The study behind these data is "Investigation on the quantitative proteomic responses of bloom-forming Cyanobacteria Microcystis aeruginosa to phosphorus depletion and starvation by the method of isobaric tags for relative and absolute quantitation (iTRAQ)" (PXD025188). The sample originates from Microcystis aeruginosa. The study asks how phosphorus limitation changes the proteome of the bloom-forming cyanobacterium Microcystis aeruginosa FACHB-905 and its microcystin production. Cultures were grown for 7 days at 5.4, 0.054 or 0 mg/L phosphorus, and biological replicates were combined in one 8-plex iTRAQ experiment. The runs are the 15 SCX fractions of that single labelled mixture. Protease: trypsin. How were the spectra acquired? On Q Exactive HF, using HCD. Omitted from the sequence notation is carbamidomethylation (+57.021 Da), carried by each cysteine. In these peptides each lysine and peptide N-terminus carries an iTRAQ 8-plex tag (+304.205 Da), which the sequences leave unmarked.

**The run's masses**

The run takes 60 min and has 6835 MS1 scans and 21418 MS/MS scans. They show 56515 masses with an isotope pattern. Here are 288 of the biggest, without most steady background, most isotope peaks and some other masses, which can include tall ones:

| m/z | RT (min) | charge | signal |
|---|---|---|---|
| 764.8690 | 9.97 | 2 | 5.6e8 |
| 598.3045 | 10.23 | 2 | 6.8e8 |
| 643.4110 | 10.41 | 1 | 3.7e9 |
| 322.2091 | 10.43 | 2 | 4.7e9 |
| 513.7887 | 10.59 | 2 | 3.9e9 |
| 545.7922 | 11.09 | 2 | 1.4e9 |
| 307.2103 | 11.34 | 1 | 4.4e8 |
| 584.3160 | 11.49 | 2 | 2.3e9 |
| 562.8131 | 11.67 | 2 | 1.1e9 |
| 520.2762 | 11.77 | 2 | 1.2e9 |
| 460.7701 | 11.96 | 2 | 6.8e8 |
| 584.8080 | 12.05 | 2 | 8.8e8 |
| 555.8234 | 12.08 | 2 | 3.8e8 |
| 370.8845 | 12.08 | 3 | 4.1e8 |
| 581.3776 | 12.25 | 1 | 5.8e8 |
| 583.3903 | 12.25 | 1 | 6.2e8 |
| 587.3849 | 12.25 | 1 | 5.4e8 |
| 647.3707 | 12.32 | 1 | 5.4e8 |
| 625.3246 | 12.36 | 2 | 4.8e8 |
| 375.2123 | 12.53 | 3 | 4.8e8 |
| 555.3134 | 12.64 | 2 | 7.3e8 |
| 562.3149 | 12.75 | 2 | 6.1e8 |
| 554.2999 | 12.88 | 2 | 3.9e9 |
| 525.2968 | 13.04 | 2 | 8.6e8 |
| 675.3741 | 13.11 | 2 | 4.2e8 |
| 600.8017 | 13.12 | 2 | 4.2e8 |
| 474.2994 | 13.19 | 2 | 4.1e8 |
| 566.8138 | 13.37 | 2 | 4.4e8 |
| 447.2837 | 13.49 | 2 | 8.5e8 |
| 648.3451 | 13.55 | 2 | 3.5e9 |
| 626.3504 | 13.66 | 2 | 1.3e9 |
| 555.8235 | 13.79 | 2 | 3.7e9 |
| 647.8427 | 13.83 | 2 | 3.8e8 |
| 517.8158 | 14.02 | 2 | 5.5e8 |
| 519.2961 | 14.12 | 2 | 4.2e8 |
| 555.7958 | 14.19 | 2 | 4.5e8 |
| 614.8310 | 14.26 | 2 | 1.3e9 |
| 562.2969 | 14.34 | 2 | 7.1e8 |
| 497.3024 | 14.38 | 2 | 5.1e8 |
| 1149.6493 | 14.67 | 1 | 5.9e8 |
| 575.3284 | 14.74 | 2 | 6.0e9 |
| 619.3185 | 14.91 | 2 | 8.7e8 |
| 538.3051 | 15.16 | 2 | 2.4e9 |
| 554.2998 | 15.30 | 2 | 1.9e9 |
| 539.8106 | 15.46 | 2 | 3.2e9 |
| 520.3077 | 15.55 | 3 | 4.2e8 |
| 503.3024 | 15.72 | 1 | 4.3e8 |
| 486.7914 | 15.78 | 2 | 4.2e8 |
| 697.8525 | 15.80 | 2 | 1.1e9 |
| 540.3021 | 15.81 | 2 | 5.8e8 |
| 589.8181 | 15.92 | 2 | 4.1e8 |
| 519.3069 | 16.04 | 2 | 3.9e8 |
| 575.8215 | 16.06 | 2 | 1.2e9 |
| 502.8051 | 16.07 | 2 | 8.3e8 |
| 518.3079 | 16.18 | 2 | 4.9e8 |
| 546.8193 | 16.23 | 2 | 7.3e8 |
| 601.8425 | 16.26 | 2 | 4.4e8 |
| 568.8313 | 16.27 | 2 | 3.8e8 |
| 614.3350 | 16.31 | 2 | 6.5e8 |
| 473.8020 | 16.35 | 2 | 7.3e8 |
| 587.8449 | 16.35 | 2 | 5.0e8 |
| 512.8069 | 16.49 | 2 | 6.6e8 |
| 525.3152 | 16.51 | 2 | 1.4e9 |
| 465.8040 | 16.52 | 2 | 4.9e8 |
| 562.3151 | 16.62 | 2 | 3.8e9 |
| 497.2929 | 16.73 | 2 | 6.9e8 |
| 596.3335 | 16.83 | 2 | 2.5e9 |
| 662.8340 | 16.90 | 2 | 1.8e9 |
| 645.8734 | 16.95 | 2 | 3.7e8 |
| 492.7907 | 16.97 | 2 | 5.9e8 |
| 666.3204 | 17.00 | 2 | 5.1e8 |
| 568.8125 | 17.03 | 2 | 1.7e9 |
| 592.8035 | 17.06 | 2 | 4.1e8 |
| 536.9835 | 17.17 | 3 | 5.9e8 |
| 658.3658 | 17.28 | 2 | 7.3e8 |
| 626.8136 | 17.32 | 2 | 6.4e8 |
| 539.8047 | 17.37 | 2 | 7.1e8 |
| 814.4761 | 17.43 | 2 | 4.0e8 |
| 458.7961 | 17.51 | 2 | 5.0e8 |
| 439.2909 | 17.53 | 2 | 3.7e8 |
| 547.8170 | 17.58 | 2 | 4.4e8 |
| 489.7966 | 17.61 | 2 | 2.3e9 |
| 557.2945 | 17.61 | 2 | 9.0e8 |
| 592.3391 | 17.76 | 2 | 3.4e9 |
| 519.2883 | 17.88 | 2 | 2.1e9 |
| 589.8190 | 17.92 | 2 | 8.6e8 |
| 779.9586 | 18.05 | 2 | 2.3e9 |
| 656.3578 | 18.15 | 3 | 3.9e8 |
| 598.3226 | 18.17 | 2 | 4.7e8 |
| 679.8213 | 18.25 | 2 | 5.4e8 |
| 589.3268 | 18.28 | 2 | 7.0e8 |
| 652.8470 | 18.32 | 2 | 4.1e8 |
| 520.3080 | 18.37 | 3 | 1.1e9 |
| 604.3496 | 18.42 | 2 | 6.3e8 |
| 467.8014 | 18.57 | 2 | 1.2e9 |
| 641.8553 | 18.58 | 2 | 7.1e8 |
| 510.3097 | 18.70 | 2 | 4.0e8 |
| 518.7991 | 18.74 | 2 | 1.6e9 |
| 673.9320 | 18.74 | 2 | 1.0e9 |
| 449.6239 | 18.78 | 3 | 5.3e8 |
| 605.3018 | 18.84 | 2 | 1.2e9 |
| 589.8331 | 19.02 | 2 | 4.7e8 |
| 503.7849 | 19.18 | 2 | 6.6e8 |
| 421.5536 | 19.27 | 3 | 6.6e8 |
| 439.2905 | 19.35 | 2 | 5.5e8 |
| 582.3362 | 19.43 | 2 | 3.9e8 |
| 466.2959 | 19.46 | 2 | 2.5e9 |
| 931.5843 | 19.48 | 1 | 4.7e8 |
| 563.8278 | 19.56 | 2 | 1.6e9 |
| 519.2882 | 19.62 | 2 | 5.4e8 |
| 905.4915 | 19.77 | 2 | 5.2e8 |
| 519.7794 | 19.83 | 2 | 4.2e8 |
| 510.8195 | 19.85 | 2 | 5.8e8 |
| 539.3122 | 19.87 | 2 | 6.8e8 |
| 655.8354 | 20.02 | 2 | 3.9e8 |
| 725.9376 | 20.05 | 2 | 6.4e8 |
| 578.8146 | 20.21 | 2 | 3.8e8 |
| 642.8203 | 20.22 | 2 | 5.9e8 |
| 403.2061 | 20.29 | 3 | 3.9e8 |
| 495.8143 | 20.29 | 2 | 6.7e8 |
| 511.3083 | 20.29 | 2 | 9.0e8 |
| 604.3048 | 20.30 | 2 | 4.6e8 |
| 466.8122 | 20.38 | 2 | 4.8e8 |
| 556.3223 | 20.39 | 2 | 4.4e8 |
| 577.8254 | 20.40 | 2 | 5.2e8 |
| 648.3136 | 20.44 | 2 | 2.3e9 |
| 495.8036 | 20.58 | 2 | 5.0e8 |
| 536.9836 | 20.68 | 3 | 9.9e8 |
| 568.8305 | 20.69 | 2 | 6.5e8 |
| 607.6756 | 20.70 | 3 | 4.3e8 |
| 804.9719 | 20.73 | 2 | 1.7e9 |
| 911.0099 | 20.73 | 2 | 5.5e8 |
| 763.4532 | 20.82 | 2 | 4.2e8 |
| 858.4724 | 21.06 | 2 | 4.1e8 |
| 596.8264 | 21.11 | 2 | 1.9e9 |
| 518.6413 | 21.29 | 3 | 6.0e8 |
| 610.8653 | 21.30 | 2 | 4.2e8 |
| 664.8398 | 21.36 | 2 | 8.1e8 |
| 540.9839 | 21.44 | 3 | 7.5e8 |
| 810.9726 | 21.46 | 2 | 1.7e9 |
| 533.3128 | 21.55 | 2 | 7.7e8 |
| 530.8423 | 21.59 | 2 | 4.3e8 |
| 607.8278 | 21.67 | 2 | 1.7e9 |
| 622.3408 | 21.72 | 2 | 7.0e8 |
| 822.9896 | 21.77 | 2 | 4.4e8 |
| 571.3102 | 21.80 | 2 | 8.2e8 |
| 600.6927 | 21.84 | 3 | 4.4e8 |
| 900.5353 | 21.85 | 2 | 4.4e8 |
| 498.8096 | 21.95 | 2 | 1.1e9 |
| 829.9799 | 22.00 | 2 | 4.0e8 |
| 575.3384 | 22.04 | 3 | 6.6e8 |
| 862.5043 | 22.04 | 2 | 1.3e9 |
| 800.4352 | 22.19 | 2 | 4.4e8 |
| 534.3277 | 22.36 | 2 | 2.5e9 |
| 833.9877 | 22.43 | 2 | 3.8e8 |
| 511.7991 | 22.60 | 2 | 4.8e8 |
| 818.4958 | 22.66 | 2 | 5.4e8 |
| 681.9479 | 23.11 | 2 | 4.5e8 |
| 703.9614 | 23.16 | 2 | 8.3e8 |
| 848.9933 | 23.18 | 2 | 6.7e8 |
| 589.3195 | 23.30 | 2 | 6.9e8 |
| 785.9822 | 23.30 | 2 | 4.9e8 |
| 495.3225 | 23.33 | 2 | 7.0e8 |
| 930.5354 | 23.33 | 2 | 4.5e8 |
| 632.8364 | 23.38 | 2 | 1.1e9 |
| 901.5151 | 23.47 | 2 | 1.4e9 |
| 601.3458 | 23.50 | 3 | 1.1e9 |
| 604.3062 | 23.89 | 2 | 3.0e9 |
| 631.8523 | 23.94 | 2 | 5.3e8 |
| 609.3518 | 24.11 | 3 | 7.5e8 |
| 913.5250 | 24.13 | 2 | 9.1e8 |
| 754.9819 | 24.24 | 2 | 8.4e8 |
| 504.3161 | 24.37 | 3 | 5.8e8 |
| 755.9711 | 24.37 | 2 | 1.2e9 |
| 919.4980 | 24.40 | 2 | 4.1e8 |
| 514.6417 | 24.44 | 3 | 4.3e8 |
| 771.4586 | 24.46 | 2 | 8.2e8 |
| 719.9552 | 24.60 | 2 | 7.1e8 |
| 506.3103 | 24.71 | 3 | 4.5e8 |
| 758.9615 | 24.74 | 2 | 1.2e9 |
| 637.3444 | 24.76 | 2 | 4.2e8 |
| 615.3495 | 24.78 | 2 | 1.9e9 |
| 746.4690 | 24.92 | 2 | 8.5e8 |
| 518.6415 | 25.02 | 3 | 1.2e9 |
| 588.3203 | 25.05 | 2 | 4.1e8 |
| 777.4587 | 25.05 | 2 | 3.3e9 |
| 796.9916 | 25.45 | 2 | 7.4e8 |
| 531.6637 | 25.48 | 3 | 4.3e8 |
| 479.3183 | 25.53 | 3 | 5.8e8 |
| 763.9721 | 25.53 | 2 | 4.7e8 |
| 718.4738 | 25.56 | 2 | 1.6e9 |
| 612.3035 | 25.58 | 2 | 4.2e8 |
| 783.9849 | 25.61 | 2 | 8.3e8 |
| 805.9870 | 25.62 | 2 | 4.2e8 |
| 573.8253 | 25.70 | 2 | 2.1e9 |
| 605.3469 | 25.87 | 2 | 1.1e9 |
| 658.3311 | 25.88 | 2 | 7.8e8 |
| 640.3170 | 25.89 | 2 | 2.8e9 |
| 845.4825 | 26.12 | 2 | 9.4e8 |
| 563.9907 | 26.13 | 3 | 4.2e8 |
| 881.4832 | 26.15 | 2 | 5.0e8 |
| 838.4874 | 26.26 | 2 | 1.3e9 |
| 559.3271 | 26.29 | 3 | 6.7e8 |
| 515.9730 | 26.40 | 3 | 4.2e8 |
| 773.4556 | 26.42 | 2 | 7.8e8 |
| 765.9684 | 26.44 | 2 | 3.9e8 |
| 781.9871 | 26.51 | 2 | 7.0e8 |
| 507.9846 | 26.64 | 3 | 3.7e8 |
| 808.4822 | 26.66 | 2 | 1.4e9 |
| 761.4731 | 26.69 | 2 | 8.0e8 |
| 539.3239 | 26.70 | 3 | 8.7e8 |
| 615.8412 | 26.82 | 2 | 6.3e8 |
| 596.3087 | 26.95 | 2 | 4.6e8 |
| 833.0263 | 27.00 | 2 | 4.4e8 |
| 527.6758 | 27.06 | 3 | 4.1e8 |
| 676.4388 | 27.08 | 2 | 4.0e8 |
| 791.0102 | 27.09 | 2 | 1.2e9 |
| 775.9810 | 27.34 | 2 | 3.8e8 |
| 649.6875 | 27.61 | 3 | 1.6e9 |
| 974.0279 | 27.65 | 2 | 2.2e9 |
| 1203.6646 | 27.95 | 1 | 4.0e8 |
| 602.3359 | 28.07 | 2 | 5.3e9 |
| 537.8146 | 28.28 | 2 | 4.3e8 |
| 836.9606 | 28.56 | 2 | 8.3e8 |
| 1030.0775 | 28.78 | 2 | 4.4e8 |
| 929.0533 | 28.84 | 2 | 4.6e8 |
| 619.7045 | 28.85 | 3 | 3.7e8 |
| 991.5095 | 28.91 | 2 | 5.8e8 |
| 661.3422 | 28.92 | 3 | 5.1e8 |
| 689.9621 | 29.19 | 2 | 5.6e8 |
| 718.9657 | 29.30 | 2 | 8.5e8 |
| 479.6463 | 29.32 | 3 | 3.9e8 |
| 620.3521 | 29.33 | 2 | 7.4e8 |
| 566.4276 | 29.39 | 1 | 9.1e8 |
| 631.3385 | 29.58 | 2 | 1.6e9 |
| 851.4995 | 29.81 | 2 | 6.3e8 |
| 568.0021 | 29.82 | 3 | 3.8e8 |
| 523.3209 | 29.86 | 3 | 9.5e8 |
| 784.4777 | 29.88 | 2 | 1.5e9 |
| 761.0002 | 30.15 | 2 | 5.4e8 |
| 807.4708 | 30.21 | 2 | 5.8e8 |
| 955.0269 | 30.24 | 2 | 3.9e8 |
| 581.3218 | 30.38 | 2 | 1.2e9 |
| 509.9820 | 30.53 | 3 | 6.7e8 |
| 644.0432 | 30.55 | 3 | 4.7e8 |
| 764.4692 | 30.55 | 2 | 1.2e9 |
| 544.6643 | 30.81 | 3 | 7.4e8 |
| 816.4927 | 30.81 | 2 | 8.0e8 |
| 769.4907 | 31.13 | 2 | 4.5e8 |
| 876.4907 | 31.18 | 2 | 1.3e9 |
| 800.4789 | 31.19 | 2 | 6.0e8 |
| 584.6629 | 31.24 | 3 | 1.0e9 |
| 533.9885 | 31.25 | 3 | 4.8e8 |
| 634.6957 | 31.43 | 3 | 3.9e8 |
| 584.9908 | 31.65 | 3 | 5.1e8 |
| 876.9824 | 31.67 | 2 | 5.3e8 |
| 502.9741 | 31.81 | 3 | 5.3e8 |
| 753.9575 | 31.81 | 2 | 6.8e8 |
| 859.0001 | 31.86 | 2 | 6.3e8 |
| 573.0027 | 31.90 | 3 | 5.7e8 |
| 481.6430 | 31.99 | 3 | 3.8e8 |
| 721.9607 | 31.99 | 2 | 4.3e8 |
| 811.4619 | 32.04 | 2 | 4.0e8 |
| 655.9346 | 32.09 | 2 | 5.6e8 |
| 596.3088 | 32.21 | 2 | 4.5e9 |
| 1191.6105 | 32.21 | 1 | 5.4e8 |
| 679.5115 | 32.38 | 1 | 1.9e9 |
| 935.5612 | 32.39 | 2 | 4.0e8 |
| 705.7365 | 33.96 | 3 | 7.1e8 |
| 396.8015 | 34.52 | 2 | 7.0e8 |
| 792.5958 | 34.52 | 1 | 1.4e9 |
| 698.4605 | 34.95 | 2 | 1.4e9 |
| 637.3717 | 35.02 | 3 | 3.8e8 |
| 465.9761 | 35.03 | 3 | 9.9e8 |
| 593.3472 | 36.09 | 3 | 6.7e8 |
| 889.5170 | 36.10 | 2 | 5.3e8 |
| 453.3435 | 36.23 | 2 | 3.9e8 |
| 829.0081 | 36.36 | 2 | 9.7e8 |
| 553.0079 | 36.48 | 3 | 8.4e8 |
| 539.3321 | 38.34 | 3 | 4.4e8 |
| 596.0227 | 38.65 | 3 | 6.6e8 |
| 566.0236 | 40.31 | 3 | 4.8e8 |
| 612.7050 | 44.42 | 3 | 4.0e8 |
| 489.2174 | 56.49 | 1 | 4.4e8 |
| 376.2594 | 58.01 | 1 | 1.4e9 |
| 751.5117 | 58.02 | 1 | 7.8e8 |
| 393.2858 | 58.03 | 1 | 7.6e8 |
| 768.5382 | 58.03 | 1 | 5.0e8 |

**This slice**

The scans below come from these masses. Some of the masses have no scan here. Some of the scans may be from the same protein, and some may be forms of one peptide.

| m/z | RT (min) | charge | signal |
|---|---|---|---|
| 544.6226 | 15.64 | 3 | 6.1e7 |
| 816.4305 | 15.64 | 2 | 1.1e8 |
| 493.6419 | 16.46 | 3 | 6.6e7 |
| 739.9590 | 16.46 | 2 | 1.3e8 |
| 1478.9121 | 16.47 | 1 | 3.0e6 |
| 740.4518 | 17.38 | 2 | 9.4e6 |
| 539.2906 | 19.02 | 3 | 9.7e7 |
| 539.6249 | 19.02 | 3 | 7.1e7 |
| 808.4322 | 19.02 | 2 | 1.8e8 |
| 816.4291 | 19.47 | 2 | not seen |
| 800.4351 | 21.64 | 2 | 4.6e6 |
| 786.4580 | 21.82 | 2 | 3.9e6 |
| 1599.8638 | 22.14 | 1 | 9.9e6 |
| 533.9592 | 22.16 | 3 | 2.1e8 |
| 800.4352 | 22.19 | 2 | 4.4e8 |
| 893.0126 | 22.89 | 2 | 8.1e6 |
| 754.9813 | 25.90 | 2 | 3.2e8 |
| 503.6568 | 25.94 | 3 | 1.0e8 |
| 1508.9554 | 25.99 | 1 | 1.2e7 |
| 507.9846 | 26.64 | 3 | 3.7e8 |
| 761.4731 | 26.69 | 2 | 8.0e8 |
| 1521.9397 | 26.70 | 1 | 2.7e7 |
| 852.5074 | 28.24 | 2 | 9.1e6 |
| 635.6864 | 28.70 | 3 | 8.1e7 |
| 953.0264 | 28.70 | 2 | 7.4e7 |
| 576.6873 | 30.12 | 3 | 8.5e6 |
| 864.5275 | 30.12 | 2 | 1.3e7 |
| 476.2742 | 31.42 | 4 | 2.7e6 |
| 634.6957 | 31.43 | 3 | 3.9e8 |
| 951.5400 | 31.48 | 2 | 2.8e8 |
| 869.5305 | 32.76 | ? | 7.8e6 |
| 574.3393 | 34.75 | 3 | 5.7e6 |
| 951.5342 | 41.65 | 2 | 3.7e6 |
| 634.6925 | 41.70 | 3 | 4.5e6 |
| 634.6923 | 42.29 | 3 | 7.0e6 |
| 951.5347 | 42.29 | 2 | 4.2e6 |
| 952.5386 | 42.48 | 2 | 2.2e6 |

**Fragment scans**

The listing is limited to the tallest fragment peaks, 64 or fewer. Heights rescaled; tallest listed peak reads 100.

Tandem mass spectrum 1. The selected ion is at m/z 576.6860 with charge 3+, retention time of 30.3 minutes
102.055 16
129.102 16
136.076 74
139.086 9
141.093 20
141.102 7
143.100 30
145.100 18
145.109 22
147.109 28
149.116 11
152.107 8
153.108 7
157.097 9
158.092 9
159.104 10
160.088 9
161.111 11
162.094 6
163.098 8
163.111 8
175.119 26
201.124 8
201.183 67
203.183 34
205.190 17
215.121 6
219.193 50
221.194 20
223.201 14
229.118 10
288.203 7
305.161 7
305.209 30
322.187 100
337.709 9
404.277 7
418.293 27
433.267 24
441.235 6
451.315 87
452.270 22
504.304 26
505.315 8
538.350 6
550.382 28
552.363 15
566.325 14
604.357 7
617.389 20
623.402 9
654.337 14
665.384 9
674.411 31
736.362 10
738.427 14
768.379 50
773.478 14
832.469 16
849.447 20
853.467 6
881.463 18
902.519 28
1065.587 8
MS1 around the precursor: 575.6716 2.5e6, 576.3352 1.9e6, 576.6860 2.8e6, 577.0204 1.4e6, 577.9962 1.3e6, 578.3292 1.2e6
Assignments: 102.055: Imm-E, 136.076: Imm-Y, 305.209: intact tag, 433.267: b1, 451.315: y1, 504.304: b2, 550.382: y2, 604.357: y8-NH3(2+), 617.389: b3, 674.411: b4, 773.478: b5, 902.519: b6, 1065.587: b7
Interpretation: QAIGVEYLVK
Conf.: secure, 99%

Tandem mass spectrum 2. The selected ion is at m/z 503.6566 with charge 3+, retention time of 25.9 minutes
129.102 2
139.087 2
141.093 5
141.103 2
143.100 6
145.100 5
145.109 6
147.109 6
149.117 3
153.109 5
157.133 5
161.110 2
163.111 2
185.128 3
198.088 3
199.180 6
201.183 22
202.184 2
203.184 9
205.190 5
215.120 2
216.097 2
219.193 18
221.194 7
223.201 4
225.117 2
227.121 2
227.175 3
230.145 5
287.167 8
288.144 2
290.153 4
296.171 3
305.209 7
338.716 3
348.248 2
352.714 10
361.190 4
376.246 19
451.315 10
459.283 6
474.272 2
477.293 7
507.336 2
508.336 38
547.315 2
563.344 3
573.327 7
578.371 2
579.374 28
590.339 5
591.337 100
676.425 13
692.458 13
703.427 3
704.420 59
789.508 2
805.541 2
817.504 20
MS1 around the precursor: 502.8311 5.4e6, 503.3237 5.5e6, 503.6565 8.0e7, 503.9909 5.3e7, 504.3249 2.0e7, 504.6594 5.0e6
Assignments: 157.133: int(LA-CO), 185.128: int(LA), 198.088: int(TN-H2O), 199.180: int(IL-CO), 216.097: int(TN), 227.175: int(IL), 305.209: intact tag, 376.246: b1, 451.315: y1, 459.283: b2-H2O, 477.293: b2, 508.336: y2, 563.344: a3, 573.327: b3-H2O, 579.374: y3, 591.337: b3, 676.425: a4, 692.458: y4, 704.420: b4, 789.508: a5, 805.541: y5, 817.504: b5
Interpretation: ATNILLAGK
Conf.: secure, 99%

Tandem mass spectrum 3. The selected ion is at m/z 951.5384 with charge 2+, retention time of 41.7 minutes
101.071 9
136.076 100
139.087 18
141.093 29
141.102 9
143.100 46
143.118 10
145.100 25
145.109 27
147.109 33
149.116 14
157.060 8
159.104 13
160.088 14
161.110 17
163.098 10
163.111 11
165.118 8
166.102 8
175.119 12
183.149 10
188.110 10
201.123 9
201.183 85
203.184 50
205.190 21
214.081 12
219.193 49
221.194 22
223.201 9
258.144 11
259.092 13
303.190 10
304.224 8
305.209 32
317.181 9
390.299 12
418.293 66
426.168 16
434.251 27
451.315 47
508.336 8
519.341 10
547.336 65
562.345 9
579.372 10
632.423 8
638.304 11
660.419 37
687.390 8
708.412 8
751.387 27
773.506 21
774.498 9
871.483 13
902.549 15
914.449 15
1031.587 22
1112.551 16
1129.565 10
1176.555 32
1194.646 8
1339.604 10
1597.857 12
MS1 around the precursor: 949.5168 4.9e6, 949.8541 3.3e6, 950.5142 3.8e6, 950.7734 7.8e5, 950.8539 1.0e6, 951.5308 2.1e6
Assignments: 101.071: Imm-Q, 136.076: Imm-Y, 305.209: intact tag, 390.299: a1, 418.293: b1, 451.315: y1, 519.341: a2, 547.336: b2, 562.345: y2-NH3, 579.372: y2, 632.423: a3, 660.419: b3, 708.412: y3, 773.506: b4, 871.483: y4, 902.549: b5, 1031.587: b6, 1129.565: y6, 1194.646: b7
Interpretation: LELLEEYEQK
Conf.: secure, 99%

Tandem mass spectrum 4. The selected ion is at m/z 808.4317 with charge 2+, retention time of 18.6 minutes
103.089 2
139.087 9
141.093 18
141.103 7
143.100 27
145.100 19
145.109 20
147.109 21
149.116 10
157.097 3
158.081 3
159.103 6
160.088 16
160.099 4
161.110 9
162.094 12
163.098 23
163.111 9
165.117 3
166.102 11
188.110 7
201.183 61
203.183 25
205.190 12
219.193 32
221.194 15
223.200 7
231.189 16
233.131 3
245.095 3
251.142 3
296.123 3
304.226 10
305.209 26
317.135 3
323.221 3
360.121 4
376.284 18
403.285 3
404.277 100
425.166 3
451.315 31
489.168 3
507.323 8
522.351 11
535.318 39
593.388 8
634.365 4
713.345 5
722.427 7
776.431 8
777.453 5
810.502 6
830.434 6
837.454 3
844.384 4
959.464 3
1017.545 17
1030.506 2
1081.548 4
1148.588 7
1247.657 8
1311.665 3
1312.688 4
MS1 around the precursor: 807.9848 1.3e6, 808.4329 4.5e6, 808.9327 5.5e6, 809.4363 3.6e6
Assignments: 305.209: intact tag, 360.121: int(PM[Oxidation]D), 376.284: a1, 404.277: b1, 451.315: y1, 507.323: a2, 522.351: y2, 535.318: b2, 593.388: y3, 722.427: y4, 776.431: parent-CH4SO(2+), 830.434: b5-CH4SO, 837.454: y5, 1017.545: y7-CH4SO, 1030.506: b7-CH4SO, 1081.548: y7, 1148.588: y8-CH4SO
Interpretation: VMPM[Oxidation]DEAAK
Conf.: secure, 99%

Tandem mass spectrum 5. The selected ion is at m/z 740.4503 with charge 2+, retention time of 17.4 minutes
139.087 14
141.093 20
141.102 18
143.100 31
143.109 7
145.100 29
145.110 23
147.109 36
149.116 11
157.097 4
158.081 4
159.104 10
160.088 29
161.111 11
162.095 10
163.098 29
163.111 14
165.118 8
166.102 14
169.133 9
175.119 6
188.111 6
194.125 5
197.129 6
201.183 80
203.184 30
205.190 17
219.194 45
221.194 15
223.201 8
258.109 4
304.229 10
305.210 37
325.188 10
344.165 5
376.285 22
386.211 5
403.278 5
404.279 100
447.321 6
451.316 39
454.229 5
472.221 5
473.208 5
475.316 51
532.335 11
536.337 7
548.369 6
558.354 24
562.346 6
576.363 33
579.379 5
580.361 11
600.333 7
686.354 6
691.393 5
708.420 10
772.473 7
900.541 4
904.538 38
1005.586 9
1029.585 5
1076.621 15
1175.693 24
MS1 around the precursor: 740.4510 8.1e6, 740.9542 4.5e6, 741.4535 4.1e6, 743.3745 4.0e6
Assignments: 305.210: intact tag, 325.188: int(PVQ), 376.285: a1, 404.279: b1, 447.321: a2, 451.316: y1, 454.229: int(PVQQ[Deamidated]), 475.316: b2, 548.369: a3, 558.354: b3-H2O, 562.346: y2-H2O, 576.363: b3, 580.361: y2, 691.393: y3-NH3, 708.420: y3, 900.541: b6, 904.538: y5, 1005.586: y6, 1029.585: b7, 1076.621: y7
Interpretation: VATPVQQ[Deamidated]K
Conf.: secure, 98%

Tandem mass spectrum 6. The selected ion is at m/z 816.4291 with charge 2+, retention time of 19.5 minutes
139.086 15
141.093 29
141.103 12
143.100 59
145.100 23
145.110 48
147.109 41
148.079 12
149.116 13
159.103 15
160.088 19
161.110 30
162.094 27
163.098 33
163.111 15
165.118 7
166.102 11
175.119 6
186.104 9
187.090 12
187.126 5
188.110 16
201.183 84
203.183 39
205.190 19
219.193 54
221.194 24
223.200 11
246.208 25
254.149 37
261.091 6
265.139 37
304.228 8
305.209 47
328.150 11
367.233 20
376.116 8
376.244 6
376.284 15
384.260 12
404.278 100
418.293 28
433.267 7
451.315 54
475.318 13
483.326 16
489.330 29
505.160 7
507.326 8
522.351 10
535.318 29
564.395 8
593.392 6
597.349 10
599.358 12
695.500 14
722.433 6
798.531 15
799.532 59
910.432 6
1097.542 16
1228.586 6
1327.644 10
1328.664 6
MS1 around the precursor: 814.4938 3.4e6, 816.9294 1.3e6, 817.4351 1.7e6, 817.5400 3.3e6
Relative to scan 4, this peptide measures about 15.99 Da heavier. Shared peaks include that scan's b1, b2, y1, y2, y3 and y4. Moved by the same mass: scan 4's y7 to 1097.542.
Assignments: 305.209: intact tag, 376.284: a1, 404.278: b1, 451.315: y1, 507.326: a2, 522.351: y2, 535.318: b2, 593.392: y3, 722.433: y4, 910.432: b5, 1097.542: y7, 1228.586: y8
Interpretation: VMP[Oxidation]M[Oxidation]DEAAK
Conf.: favoured, 80%
Other candidates: VM[Oxidation]PM[Oxidation]DEAAK - outside chance, 20%
Same sequence; the site is what is uncertain.

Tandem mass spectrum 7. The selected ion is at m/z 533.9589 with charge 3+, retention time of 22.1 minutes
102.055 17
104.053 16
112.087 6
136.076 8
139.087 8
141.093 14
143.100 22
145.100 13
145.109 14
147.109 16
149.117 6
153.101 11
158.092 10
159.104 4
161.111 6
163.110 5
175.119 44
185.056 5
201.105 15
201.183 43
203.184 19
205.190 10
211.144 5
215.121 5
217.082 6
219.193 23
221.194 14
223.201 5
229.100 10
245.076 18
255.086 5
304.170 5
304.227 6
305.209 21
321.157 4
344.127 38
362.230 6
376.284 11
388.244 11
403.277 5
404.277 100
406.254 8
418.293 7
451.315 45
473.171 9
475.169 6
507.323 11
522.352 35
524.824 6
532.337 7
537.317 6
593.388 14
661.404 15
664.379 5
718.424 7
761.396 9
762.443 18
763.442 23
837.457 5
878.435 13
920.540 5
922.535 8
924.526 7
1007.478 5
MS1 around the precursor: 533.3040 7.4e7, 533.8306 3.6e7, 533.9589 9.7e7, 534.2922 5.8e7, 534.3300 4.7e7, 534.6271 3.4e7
Compared with scan 4, this peptide measures about 15.99 Da lighter. Shared peaks include scan 4's b1, y1, y2, y3 and y5.
Assignments: 102.055: Imm-E, 104.053: Imm-M, 305.209: intact tag, 344.127: int(PMD), 376.284: a1, 404.277: b1, 451.315: y1, 507.323: a2, 522.352: y2, 593.388: y3, 837.457: y5, 878.435: b5, 1007.478: b6
Interpretation: VMPMDEAAK
Conf.: secure, 99%

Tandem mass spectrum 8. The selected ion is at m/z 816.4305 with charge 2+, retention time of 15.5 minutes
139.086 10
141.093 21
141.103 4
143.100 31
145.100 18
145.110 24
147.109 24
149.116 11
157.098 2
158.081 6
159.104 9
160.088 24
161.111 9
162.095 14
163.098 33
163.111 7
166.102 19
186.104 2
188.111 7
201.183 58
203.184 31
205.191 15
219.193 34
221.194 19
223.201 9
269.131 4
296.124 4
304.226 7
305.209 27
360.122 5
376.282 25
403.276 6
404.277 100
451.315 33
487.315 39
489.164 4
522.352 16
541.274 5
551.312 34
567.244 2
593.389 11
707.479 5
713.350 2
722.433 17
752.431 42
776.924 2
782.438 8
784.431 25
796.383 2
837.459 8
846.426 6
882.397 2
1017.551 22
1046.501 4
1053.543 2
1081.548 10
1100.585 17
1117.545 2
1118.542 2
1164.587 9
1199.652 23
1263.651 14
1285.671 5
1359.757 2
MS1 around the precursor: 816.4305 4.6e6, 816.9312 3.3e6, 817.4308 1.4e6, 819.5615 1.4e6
Against scan 4, the neutral mass is about 16.00 Da heavier. The peaks in common include scan 4's b1, y1, y2, y3, y4, y5 and y7. Shifted by that mass: that scan's b2 to 551.312.
Assignments: 305.209: intact tag, 360.122: int(PM[Oxidation]D), 376.282: a1, 404.277: b1, 451.315: y1, 487.315: b2-CH4SO, 489.164: int(PM[Oxidation]DE), 522.352: y2, 541.274: y7(2+), 551.312: b2, 593.389: y3, 722.433: y4, 784.431: parent-CH4SO(2+), 837.459: y5, 846.426: b5-CH4SO, 1017.551: y7-CH4SO, 1046.501: b7-CH4SO, 1081.548: y7, 1117.545: b8-CH4SO, 1118.542: b8-CH4SO isotope, 1164.587: y8-CH4SO
Interpretation: VM[Oxidation]PM[Oxidation]DEAAK
Conf.: secure, 99%

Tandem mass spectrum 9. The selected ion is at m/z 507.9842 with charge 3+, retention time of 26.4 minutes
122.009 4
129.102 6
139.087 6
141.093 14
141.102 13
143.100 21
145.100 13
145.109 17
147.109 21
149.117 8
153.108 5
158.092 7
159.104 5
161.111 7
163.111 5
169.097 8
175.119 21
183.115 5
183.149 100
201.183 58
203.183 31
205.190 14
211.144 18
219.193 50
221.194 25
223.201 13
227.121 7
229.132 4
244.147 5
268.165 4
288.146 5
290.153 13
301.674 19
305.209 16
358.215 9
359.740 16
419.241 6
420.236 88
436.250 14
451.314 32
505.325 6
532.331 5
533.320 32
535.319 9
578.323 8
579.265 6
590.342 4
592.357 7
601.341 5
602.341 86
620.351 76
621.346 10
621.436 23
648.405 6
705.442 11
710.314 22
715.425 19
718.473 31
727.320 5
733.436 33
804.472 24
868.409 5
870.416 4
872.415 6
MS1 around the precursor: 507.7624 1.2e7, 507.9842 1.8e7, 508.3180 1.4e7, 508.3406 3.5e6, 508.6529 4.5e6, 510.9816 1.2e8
Assignments: 141.102: int(AP-CO), 169.097: int(AP), 183.149: int(PI-CO), 211.144: int(PI), 268.165: int(PIG), 305.209: intact tag, 359.740: y4(2+), 420.236: b1, 451.314: y1, 505.325: a2, 533.320: b2, 592.357: a3, 602.341: b3-H2O, 620.351: b3, 705.442: a4, 715.425: b4-H2O, 718.473: y4, 733.436: b4, 804.472: b5
Interpretation: DISLAPIGK
Conf.: secure, 99%

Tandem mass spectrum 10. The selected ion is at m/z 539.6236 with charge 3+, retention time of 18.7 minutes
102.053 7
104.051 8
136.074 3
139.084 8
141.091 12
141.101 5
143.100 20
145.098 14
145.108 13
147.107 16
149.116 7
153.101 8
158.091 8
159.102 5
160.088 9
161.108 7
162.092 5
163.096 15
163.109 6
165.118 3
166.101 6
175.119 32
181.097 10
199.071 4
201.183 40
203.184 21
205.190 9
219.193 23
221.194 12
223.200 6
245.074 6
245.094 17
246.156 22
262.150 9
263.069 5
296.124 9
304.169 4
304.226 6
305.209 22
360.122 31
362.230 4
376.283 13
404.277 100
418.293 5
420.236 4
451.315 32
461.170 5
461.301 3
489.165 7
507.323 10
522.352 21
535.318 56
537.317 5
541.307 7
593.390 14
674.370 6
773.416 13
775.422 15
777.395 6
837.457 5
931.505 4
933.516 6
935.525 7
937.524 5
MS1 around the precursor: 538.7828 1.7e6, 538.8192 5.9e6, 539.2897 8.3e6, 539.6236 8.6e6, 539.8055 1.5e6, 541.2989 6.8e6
Assignments: 102.053: Imm-E, 104.051: Imm-M, 305.209: intact tag, 360.122: int(PM[Oxidation]D), 376.283: a1, 404.277: b1, 451.315: y1, 489.165: int(PM[Oxidation]DE), 507.323: a2, 522.352: y2, 535.318: b2, 593.390: y3, 837.457: y5
Interpretation: VMPM[Oxidation]DEAAK as its M+1 isotope
Conf.: secure, 99%

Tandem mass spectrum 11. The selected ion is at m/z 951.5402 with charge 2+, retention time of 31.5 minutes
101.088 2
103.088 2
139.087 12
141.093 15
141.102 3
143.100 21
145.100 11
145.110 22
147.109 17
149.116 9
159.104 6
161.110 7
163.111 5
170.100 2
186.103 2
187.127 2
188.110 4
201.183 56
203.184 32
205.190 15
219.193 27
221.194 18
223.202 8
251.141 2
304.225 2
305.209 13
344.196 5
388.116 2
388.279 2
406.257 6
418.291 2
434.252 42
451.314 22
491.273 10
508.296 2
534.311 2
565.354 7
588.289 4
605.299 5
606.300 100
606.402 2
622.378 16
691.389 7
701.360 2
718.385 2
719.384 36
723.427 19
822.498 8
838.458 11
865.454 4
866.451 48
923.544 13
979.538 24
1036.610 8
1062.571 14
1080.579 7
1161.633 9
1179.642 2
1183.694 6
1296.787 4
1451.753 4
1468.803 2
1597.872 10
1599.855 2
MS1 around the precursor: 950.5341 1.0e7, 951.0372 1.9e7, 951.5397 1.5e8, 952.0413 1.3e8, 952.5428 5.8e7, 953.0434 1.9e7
Assignments: 305.209: intact tag, 406.257: a1, 434.252: b1, 451.314: y1, 491.273: b2, 565.354: y2, 588.289: b3-H2O, 606.300: b3, 622.378: y3, 691.389: a4, 701.360: b4-H2O, 719.384: b4, 723.427: y4, 822.498: y5, 838.458: a5, 866.451: b5, 923.544: y6, 979.538: b6, 1036.610: y7, 1062.571: b7-H2O, 1080.579: b7, 1161.633: b8-H2O, 1179.642: b8, 1183.694: y8, 1296.787: y9, 1451.753: b11, 1468.803: y11
Interpretation: EGDIFITVTGNK
Conf.: secure, 99%

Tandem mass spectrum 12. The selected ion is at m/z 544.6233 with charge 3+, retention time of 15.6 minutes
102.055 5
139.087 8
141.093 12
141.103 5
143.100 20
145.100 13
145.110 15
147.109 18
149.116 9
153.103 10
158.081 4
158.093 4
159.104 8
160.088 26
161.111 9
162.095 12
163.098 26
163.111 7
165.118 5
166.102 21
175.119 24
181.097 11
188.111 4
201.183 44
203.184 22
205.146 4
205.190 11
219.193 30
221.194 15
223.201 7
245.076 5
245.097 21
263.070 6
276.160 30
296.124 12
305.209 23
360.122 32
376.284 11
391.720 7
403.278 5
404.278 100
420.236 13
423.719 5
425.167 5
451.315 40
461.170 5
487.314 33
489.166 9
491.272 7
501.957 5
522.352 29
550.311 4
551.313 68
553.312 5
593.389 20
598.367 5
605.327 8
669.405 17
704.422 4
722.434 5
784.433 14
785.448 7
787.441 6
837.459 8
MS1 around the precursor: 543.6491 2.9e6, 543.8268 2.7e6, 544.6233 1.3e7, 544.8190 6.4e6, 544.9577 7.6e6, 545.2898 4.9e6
The same neutral mass as scan 8, in a different charge state and at about the same time. Shared peaks include scan 8's b1, b2, y1, y2, y3, y4 and y5.
Assignments: 102.055: Imm-E, 305.209: intact tag, 360.122: int(PM[Oxidation]D), 376.284: a1, 404.278: b1, 451.315: y1, 487.314: b2-CH4SO, 489.166: int(PM[Oxidation]DE), 522.352: y2, 551.313: b2, 593.389: y3, 704.422: y4-H2O, 722.434: y4, 837.459: y5
Interpretation: VM[Oxidation]PM[Oxidation]DEAAK
Conf.: secure, 99%

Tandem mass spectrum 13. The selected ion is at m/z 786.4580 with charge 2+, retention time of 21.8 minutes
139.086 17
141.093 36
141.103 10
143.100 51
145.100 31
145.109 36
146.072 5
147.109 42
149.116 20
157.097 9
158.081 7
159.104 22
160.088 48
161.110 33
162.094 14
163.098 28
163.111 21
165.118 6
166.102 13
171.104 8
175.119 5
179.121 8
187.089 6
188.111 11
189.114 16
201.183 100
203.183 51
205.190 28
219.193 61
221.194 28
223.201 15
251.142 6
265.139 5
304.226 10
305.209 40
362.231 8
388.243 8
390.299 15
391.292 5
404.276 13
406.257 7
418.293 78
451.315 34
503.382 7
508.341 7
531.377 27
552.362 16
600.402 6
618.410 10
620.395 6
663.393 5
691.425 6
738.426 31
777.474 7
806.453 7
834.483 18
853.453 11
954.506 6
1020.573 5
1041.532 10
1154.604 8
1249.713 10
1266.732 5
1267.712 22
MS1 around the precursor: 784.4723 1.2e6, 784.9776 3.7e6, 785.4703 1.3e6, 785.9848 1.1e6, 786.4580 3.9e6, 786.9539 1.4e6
Assignments: 305.209: intact tag, 390.299: a1, 418.293: b1, 451.315: y1, 503.382: a2, 531.377: b2, 552.362: y2, 600.402: b3-H2O, 618.410: b3, 663.393: y3-H2O, 738.426: y4, 834.483: b5, 853.453: y5, 954.506: y6, 1041.532: y7, 1154.604: y8
Interpretation: LLSTN[Deamidated]GETK
Conf.: secure, 99%

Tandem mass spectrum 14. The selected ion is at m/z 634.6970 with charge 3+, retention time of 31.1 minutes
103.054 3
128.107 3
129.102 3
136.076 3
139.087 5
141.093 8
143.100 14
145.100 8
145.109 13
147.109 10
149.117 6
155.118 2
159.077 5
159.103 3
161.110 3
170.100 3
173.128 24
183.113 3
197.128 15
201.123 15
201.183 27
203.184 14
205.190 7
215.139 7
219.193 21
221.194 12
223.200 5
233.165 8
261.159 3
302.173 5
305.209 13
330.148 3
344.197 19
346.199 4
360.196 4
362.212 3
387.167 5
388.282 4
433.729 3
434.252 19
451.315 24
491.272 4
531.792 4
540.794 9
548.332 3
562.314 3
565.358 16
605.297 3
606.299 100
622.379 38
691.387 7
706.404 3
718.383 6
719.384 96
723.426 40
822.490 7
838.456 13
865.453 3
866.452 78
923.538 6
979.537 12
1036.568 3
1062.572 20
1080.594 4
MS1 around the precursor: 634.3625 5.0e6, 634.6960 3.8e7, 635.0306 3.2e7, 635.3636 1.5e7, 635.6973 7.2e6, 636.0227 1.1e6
The same neutral mass as scan 11, in a different charge state and at about the same time. Recurring here: that scan's b5, b6, y1, y2, y3, y4, y5 and y6.
Assignments: 159.077: int(TG), 173.128: int(TV-CO), 183.113: int(TV-H2O), 197.128: int(IT-H2O), 201.123: int(TV), 215.139: int(IT), 233.165: int(IF-CO), 261.159: int(IF), 305.209: intact tag, 434.252: b1, 451.315: y1, 491.272: b2, 548.332: y2-NH3, 565.358: y2, 606.299: b3, 622.379: y3, 691.387: a4, 706.404: y10(2+), 719.384: b4, 723.426: y4, 822.490: y5, 838.456: a5, 866.452: b5, 923.538: y6, 979.537: b6, 1062.572: b7-H2O
Interpretation: EGDIFITVTGNK
Conf.: secure, 99%

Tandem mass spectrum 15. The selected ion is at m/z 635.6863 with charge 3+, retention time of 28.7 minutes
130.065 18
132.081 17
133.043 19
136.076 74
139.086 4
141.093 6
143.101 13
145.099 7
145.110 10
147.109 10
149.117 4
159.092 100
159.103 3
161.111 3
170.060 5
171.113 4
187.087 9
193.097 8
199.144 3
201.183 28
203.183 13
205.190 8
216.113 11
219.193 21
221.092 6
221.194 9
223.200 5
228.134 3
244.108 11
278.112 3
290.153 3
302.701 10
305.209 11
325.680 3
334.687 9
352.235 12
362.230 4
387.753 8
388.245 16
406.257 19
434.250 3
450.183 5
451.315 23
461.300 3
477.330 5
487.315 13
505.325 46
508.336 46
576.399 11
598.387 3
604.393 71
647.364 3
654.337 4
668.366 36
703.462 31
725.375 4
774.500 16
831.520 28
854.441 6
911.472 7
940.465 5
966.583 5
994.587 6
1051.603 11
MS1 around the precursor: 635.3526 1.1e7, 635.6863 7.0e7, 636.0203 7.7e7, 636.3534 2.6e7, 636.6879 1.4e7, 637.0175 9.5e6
Assignments: 133.043: Imm-C(cam), 136.076: Imm-Y, 159.092: Imm-W, 171.113: int(VA), 193.097: int(GY-CO), 199.144: int(VV), 216.113: int(GW-CO), 221.092: int(GY), 228.134: int(VAG), 244.108: int(GW), 278.112: int(GYG), 305.209: intact tag, 334.687: y3(2+), 406.257: b1, 451.315: y1, 477.330: a2, 487.315: b2-H2O, 505.325: b2, 508.336: y2, 576.399: a3, 604.393: b3, 668.366: y3, 703.462: b4, 774.500: b5, 831.520: b6, 854.441: y4, 911.472: y5, 966.583: a7, 994.587: b7, 1051.603: b8
Interpretation: TVVVAGYGWCGK
Conf.: secure, 99%

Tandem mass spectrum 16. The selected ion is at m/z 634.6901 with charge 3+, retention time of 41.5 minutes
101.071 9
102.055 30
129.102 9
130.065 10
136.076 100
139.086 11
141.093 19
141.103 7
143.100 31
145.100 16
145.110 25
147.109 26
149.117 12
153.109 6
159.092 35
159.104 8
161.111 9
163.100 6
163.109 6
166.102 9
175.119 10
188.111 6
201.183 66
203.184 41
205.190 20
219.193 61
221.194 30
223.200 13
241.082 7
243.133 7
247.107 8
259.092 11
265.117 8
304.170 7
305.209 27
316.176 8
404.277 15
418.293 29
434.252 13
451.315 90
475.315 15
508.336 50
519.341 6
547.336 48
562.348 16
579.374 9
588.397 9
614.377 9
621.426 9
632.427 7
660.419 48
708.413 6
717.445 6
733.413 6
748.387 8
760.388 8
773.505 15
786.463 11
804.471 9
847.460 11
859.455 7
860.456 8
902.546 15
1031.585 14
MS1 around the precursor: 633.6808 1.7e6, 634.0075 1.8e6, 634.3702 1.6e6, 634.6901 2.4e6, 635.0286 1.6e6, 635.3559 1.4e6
Same neutral mass as scan 3, in a different charge state and at about the same time. Recurring here: that scan's b2, b3, b4, b5, b6, y1, y2 and y3.
Assignments: 101.071: Imm-Q, 102.055: Imm-E, 136.076: Imm-Y, 305.209: intact tag, 418.293: b1, 451.315: y1, 519.341: a2, 547.336: b2, 562.348: y2-NH3, 579.374: y2, 632.427: a3, 660.419: b3, 708.413: y3, 773.505: b4, 902.546: b5, 1031.585: b6
Interpretation: LELLEEYEQK
Conf.: secure, 99%

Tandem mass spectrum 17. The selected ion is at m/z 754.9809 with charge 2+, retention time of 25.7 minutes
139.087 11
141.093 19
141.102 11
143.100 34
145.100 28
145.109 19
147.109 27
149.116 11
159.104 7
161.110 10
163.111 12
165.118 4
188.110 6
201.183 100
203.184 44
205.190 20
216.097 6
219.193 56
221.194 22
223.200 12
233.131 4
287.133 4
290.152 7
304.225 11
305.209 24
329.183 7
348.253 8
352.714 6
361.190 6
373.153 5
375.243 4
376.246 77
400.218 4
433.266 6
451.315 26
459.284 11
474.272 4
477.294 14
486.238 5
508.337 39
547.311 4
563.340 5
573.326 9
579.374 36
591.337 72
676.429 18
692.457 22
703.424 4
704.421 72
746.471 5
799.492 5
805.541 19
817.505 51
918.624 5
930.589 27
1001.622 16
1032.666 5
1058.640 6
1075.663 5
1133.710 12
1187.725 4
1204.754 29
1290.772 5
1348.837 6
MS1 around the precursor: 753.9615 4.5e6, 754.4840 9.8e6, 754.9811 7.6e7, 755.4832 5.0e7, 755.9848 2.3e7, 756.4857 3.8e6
The same neutral mass as scan 2, in a different charge state and at about the same time. Recurring here: that scan's b3, b4, b5, y1, y2, y3, y4 and y5.
Assignments: 216.097: int(TN), 305.209: intact tag, 329.183: int(TNI), 348.253: a1, 376.246: b1, 451.315: y1, 459.284: b2-H2O, 477.294: b2, 508.337: y2, 563.340: a3, 573.326: b3-H2O, 579.374: y3, 591.337: b3, 676.429: a4, 692.457: y4, 704.421: b4, 746.471: parent-NH3(2+), 799.492: b5-H2O, 805.541: y5, 817.505: b5, 918.624: y6, 930.589: b6, 1001.622: b7, 1032.666: y7, 1058.640: b8, 1133.710: y8
Interpretation: ATNILLAGK
Conf.: secure, 99%

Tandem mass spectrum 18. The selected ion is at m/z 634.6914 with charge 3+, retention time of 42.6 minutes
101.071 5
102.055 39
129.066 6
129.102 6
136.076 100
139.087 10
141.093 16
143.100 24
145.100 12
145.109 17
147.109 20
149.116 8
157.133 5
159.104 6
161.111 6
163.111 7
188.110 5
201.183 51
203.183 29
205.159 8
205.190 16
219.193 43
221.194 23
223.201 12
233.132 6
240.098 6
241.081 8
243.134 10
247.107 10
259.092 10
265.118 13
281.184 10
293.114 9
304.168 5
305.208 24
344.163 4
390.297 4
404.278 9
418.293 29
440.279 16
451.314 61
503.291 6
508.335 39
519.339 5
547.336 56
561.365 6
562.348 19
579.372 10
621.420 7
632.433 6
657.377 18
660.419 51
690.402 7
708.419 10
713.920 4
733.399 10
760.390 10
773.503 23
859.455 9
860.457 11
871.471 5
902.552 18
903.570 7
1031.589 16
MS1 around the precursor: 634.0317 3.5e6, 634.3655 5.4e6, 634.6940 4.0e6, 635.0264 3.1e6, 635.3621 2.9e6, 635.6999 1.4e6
The same precursor as scan 16. Recurring here: that scan's b2, b3, b4, b5, b6, y1, y2 and y3.
Assignments: 101.071: Imm-Q, 102.055: Imm-E, 136.076: Imm-Y, 305.208: intact tag, 390.297: a1, 418.293: b1, 451.314: y1, 519.339: a2, 547.336: b2, 561.365: y2-H2O, 562.348: y2-NH3, 579.372: y2, 632.433: a3, 660.419: b3, 690.402: y3-H2O, 708.419: y3, 773.503: b4, 871.471: y4, 902.552: b5, 1031.589: b6
Interpretation: LELLEEYEQK
Conf.: secure, 99%

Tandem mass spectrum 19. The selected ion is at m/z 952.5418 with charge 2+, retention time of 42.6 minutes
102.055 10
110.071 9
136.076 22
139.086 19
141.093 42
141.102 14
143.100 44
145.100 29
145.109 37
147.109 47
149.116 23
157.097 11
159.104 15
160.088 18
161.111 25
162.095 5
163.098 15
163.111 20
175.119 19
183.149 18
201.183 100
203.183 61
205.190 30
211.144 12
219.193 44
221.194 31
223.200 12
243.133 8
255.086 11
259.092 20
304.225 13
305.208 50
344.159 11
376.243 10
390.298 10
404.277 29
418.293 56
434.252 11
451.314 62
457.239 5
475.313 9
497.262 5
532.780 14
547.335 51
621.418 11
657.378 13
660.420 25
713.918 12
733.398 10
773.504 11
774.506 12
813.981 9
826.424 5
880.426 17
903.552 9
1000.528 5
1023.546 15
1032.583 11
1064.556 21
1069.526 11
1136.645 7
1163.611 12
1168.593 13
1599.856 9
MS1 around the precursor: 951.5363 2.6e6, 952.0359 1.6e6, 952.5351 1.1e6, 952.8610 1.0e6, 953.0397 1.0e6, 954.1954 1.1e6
Assignments: 102.055: Imm-E, 136.076: Imm-Y, 390.298: a1, 418.293: b1, 451.314: y1, 547.335: b2, 660.420: b3, 773.504: b4, 774.506: b4 isotope, 1000.528: y5
Interpretation: LELLEEYEQK as its M+2 isotope
Conf.: secure, 98%

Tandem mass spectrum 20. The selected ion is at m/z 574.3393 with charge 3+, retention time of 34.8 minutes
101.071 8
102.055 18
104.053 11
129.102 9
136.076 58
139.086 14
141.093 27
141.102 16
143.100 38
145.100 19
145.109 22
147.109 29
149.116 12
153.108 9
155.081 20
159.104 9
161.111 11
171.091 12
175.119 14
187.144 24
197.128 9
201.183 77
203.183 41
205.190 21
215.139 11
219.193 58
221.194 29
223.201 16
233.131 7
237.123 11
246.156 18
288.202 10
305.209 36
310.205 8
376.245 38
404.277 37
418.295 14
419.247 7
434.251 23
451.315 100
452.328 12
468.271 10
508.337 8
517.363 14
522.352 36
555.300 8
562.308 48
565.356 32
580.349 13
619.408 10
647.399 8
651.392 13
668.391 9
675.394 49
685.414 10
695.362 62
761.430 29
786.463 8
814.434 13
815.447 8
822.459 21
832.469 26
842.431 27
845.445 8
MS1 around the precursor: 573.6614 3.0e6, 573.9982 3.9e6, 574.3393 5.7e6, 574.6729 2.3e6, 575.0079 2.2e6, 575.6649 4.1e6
Assignments: 101.071: Imm-Q, 102.055: Imm-E, 136.076: Imm-Y, 305.209: intact tag, 434.251: b1, 451.315: y1, 522.352: y2, 562.308: b2, 580.349: y7(2+), 647.399: a3, 668.391: y3-NH3, 675.394: b3, 685.414: y3, 786.463: y4, 822.459: b4
Interpretation: EQLFLTYAK
Conf.: secure, 99%

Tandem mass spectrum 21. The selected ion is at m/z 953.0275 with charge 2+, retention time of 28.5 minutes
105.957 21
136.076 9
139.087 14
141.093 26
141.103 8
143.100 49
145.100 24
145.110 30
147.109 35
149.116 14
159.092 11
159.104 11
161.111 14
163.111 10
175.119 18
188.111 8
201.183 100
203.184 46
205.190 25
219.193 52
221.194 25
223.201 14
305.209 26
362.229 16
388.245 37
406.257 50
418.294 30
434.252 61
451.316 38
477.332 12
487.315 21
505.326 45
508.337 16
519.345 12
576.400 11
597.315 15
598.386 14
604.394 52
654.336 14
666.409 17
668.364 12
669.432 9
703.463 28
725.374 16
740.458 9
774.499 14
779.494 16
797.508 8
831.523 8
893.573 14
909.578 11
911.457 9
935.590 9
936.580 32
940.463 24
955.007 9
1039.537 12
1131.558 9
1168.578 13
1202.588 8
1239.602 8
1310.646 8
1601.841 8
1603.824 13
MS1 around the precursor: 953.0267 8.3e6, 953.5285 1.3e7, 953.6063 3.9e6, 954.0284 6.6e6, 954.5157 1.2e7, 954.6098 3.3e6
The same neutral mass as scan 15, at another charge and at about the same time. The peaks in common include scan 15's b2, b3, b4, b5, b6, y1, y2 and y3.
Assignments: 136.076: Imm-Y, 159.092: Imm-W, 305.209: intact tag, 406.257: b1, 451.316: y1, 477.332: a2, 487.315: b2-H2O, 505.326: b2, 508.337: y2, 576.400: a3, 604.394: b3, 668.364: y3, 703.463: b4, 774.499: b5, 831.523: b6, 1131.558: y7, 1202.588: y8
Interpretation: TVVVAGYGWCGK
Conf.: secure, 99%

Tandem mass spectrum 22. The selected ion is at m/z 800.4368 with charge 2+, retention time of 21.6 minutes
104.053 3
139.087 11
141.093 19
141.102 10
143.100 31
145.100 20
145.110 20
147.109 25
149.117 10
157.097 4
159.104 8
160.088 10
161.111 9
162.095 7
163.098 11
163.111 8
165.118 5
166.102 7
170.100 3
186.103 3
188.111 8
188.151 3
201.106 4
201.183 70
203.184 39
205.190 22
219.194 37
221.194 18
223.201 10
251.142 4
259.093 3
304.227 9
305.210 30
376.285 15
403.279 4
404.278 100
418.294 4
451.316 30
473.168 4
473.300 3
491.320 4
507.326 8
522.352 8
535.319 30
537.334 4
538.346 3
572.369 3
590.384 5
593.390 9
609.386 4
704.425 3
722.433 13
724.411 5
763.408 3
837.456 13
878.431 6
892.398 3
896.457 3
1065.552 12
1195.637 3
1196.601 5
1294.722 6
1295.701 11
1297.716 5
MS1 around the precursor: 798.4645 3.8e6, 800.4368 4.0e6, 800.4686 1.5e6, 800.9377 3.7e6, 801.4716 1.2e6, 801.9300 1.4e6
Same neutral mass as scan 7, in a different charge state and at about the same time. Recurring here: scan 7's b1, b5, y1, y2, y3 and y5.
Assignments: 104.053: Imm-M, 305.210: intact tag, 376.285: a1, 404.278: b1, 451.316: y1, 473.168: int(PMDE), 507.326: a2, 522.352: y2, 535.319: b2, 593.390: y3, 704.425: y4-H2O, 722.433: y4, 763.408: b4, 837.456: y5, 878.431: b5, 1065.552: y7, 1196.601: y8
Interpretation: VMPMDEAAK
Conf.: secure, 99%

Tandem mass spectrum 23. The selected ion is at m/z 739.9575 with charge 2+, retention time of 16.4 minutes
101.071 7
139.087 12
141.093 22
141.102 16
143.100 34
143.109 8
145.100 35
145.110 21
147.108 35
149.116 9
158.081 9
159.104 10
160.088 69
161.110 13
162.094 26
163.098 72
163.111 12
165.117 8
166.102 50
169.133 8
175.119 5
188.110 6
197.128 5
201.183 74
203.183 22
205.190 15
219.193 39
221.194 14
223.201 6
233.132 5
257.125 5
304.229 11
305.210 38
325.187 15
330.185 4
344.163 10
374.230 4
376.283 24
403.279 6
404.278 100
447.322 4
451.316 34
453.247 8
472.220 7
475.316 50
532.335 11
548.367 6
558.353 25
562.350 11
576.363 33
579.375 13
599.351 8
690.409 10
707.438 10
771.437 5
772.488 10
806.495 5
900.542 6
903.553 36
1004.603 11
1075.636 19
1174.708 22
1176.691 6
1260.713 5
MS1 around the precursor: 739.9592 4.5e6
Relative to scan 5, this peptide measures about 0.99 Da lighter. Recurring here: that scan's b1, b2, b3, b6 and y1. Moved by the same mass: scan 5's y2 to 579.375, y3 to 707.438, y5 to 903.553, y6 to 1004.603, y7 to 1075.636.
Assignments: 101.071: Imm-Q, 305.210: intact tag, 325.187: int(PVQ), 376.283: a1, 404.278: b1, 447.322: a2, 451.316: y1, 453.247: int(PVQQ), 475.316: b2, 548.367: a3, 558.353: b3-H2O, 562.350: y2-NH3, 576.363: b3, 579.375: y2, 690.409: y3-NH3, 707.438: y3, 772.488: b5, 806.495: y4, 900.542: b6, 903.553: y5, 1004.603: y6, 1075.636: y7
Interpretation: VATPVQQK
Conf.: secure, 99%

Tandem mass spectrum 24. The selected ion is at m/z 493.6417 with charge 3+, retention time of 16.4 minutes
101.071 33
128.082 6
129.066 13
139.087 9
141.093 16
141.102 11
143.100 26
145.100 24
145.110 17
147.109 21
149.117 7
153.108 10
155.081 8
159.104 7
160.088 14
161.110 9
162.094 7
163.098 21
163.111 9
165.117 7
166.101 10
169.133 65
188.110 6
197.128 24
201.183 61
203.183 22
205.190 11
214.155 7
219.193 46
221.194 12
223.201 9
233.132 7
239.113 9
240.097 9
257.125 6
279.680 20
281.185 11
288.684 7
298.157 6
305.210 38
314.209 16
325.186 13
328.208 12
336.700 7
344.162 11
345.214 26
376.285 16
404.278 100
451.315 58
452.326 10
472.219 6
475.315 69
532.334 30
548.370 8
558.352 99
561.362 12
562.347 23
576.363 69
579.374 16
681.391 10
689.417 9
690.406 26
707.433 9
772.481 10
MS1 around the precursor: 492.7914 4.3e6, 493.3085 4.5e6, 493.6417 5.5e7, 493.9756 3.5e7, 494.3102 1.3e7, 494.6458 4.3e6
Same neutral mass as scan 23, at another charge and at about the same time. Recurring here: scan 23's b1, b2, b3, b5, y1, y2 and y3.
Assignments: 101.071: Imm-Q, 305.210: intact tag, 325.186: int(PVQ), 376.285: a1, 404.278: b1, 451.315: y1, 475.315: b2, 548.370: a3, 558.352: b3-H2O, 561.362: y2-H2O, 562.347: y2-NH3, 576.363: b3, 579.374: y2, 689.417: y3-H2O, 690.406: y3-NH3, 707.433: y3, 772.481: b5
Interpretation: VATPVQQK
Conf.: secure, 99%

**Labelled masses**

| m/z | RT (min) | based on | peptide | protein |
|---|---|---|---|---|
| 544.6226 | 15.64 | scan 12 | VM[Oxidation]PM[Oxidation]DEAAK | ahcY |
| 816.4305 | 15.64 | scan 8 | VM[Oxidation]PM[Oxidation]DEAAK | ahcY |
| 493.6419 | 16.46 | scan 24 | VATPVQQK | ahcY |
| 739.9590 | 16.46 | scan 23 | VATPVQQK | ahcY |
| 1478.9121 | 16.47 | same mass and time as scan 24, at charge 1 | VATPVQQK | ahcY |
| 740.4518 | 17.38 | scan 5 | VATPVQQ[Deamidated]K | ahcY |
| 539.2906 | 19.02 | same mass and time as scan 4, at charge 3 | VMPM[Oxidation]DEAAK | ahcY |
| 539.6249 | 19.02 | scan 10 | VMPM[Oxidation]DEAAK as its M+1 isotope | ahcY |
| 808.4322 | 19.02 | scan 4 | VMPM[Oxidation]DEAAK | ahcY |
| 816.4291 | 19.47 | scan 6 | VMP[Oxidation]M[Oxidation]DEAAK (site uncertain) | ahcY |
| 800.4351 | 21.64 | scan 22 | VMPMDEAAK | ahcY |
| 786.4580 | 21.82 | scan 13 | LLSTN[Deamidated]GETK | pcrA |
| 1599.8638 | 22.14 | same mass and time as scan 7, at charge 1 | VMPMDEAAK | ahcY |
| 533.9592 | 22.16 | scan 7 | VMPMDEAAK | ahcY |
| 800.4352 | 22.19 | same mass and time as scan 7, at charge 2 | VMPMDEAAK | ahcY |
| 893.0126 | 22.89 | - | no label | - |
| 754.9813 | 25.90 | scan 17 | ATNILLAGK | ahcY |
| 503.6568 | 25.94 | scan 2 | ATNILLAGK | ahcY |
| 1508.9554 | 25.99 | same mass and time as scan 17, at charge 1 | ATNILLAGK | ahcY |
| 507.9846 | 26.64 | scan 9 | DISLAPIGK | ahcY |
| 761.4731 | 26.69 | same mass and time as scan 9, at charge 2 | DISLAPIGK | ahcY |
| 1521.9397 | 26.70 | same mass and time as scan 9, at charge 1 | DISLAPIGK | ahcY |
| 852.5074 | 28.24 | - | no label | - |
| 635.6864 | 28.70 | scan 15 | TVVVAGYGWCGK | ahcY |
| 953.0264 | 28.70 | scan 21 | TVVVAGYGWCGK | ahcY |
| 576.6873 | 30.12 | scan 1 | QAIGVEYLVK | ahcY |
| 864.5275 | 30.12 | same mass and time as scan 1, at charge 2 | QAIGVEYLVK | ahcY |
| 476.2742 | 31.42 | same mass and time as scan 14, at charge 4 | EGDIFITVTGNK | ahcY |
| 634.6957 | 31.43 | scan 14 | EGDIFITVTGNK | ahcY |
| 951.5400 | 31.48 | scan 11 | EGDIFITVTGNK | ahcY |
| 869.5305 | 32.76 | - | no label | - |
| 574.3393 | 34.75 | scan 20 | EQLFLTYAK | pcrA |
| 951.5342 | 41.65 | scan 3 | LELLEEYEQK | pcrA |
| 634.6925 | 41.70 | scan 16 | LELLEEYEQK | pcrA |
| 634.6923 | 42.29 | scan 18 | LELLEEYEQK | pcrA |
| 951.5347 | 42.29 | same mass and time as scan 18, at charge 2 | LELLEEYEQK | pcrA |
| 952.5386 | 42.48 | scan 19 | LELLEEYEQK as its M+2 isotope | pcrA |

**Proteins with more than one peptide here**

- Scans 1, 2, 4, 5, 6, 7, 8, 9, 10, 11, 12, 14, 15, 17, 21, 22, 23 and 24: 7 peptides of Adenosylhomocysteinase (ahcY, B0JWW0). These scans cover residues 2-9, 14-22, 207-227, 260-280 and 366-375 of its 425 residues.
- Scans 3, 13, 16, 18, 19 and 20: 3 peptides of ATP-dependent DNA helicase (pcrA, B0JUH2). These scans cover residues 92-101, 273-281 and 663-671 of its 773 residues.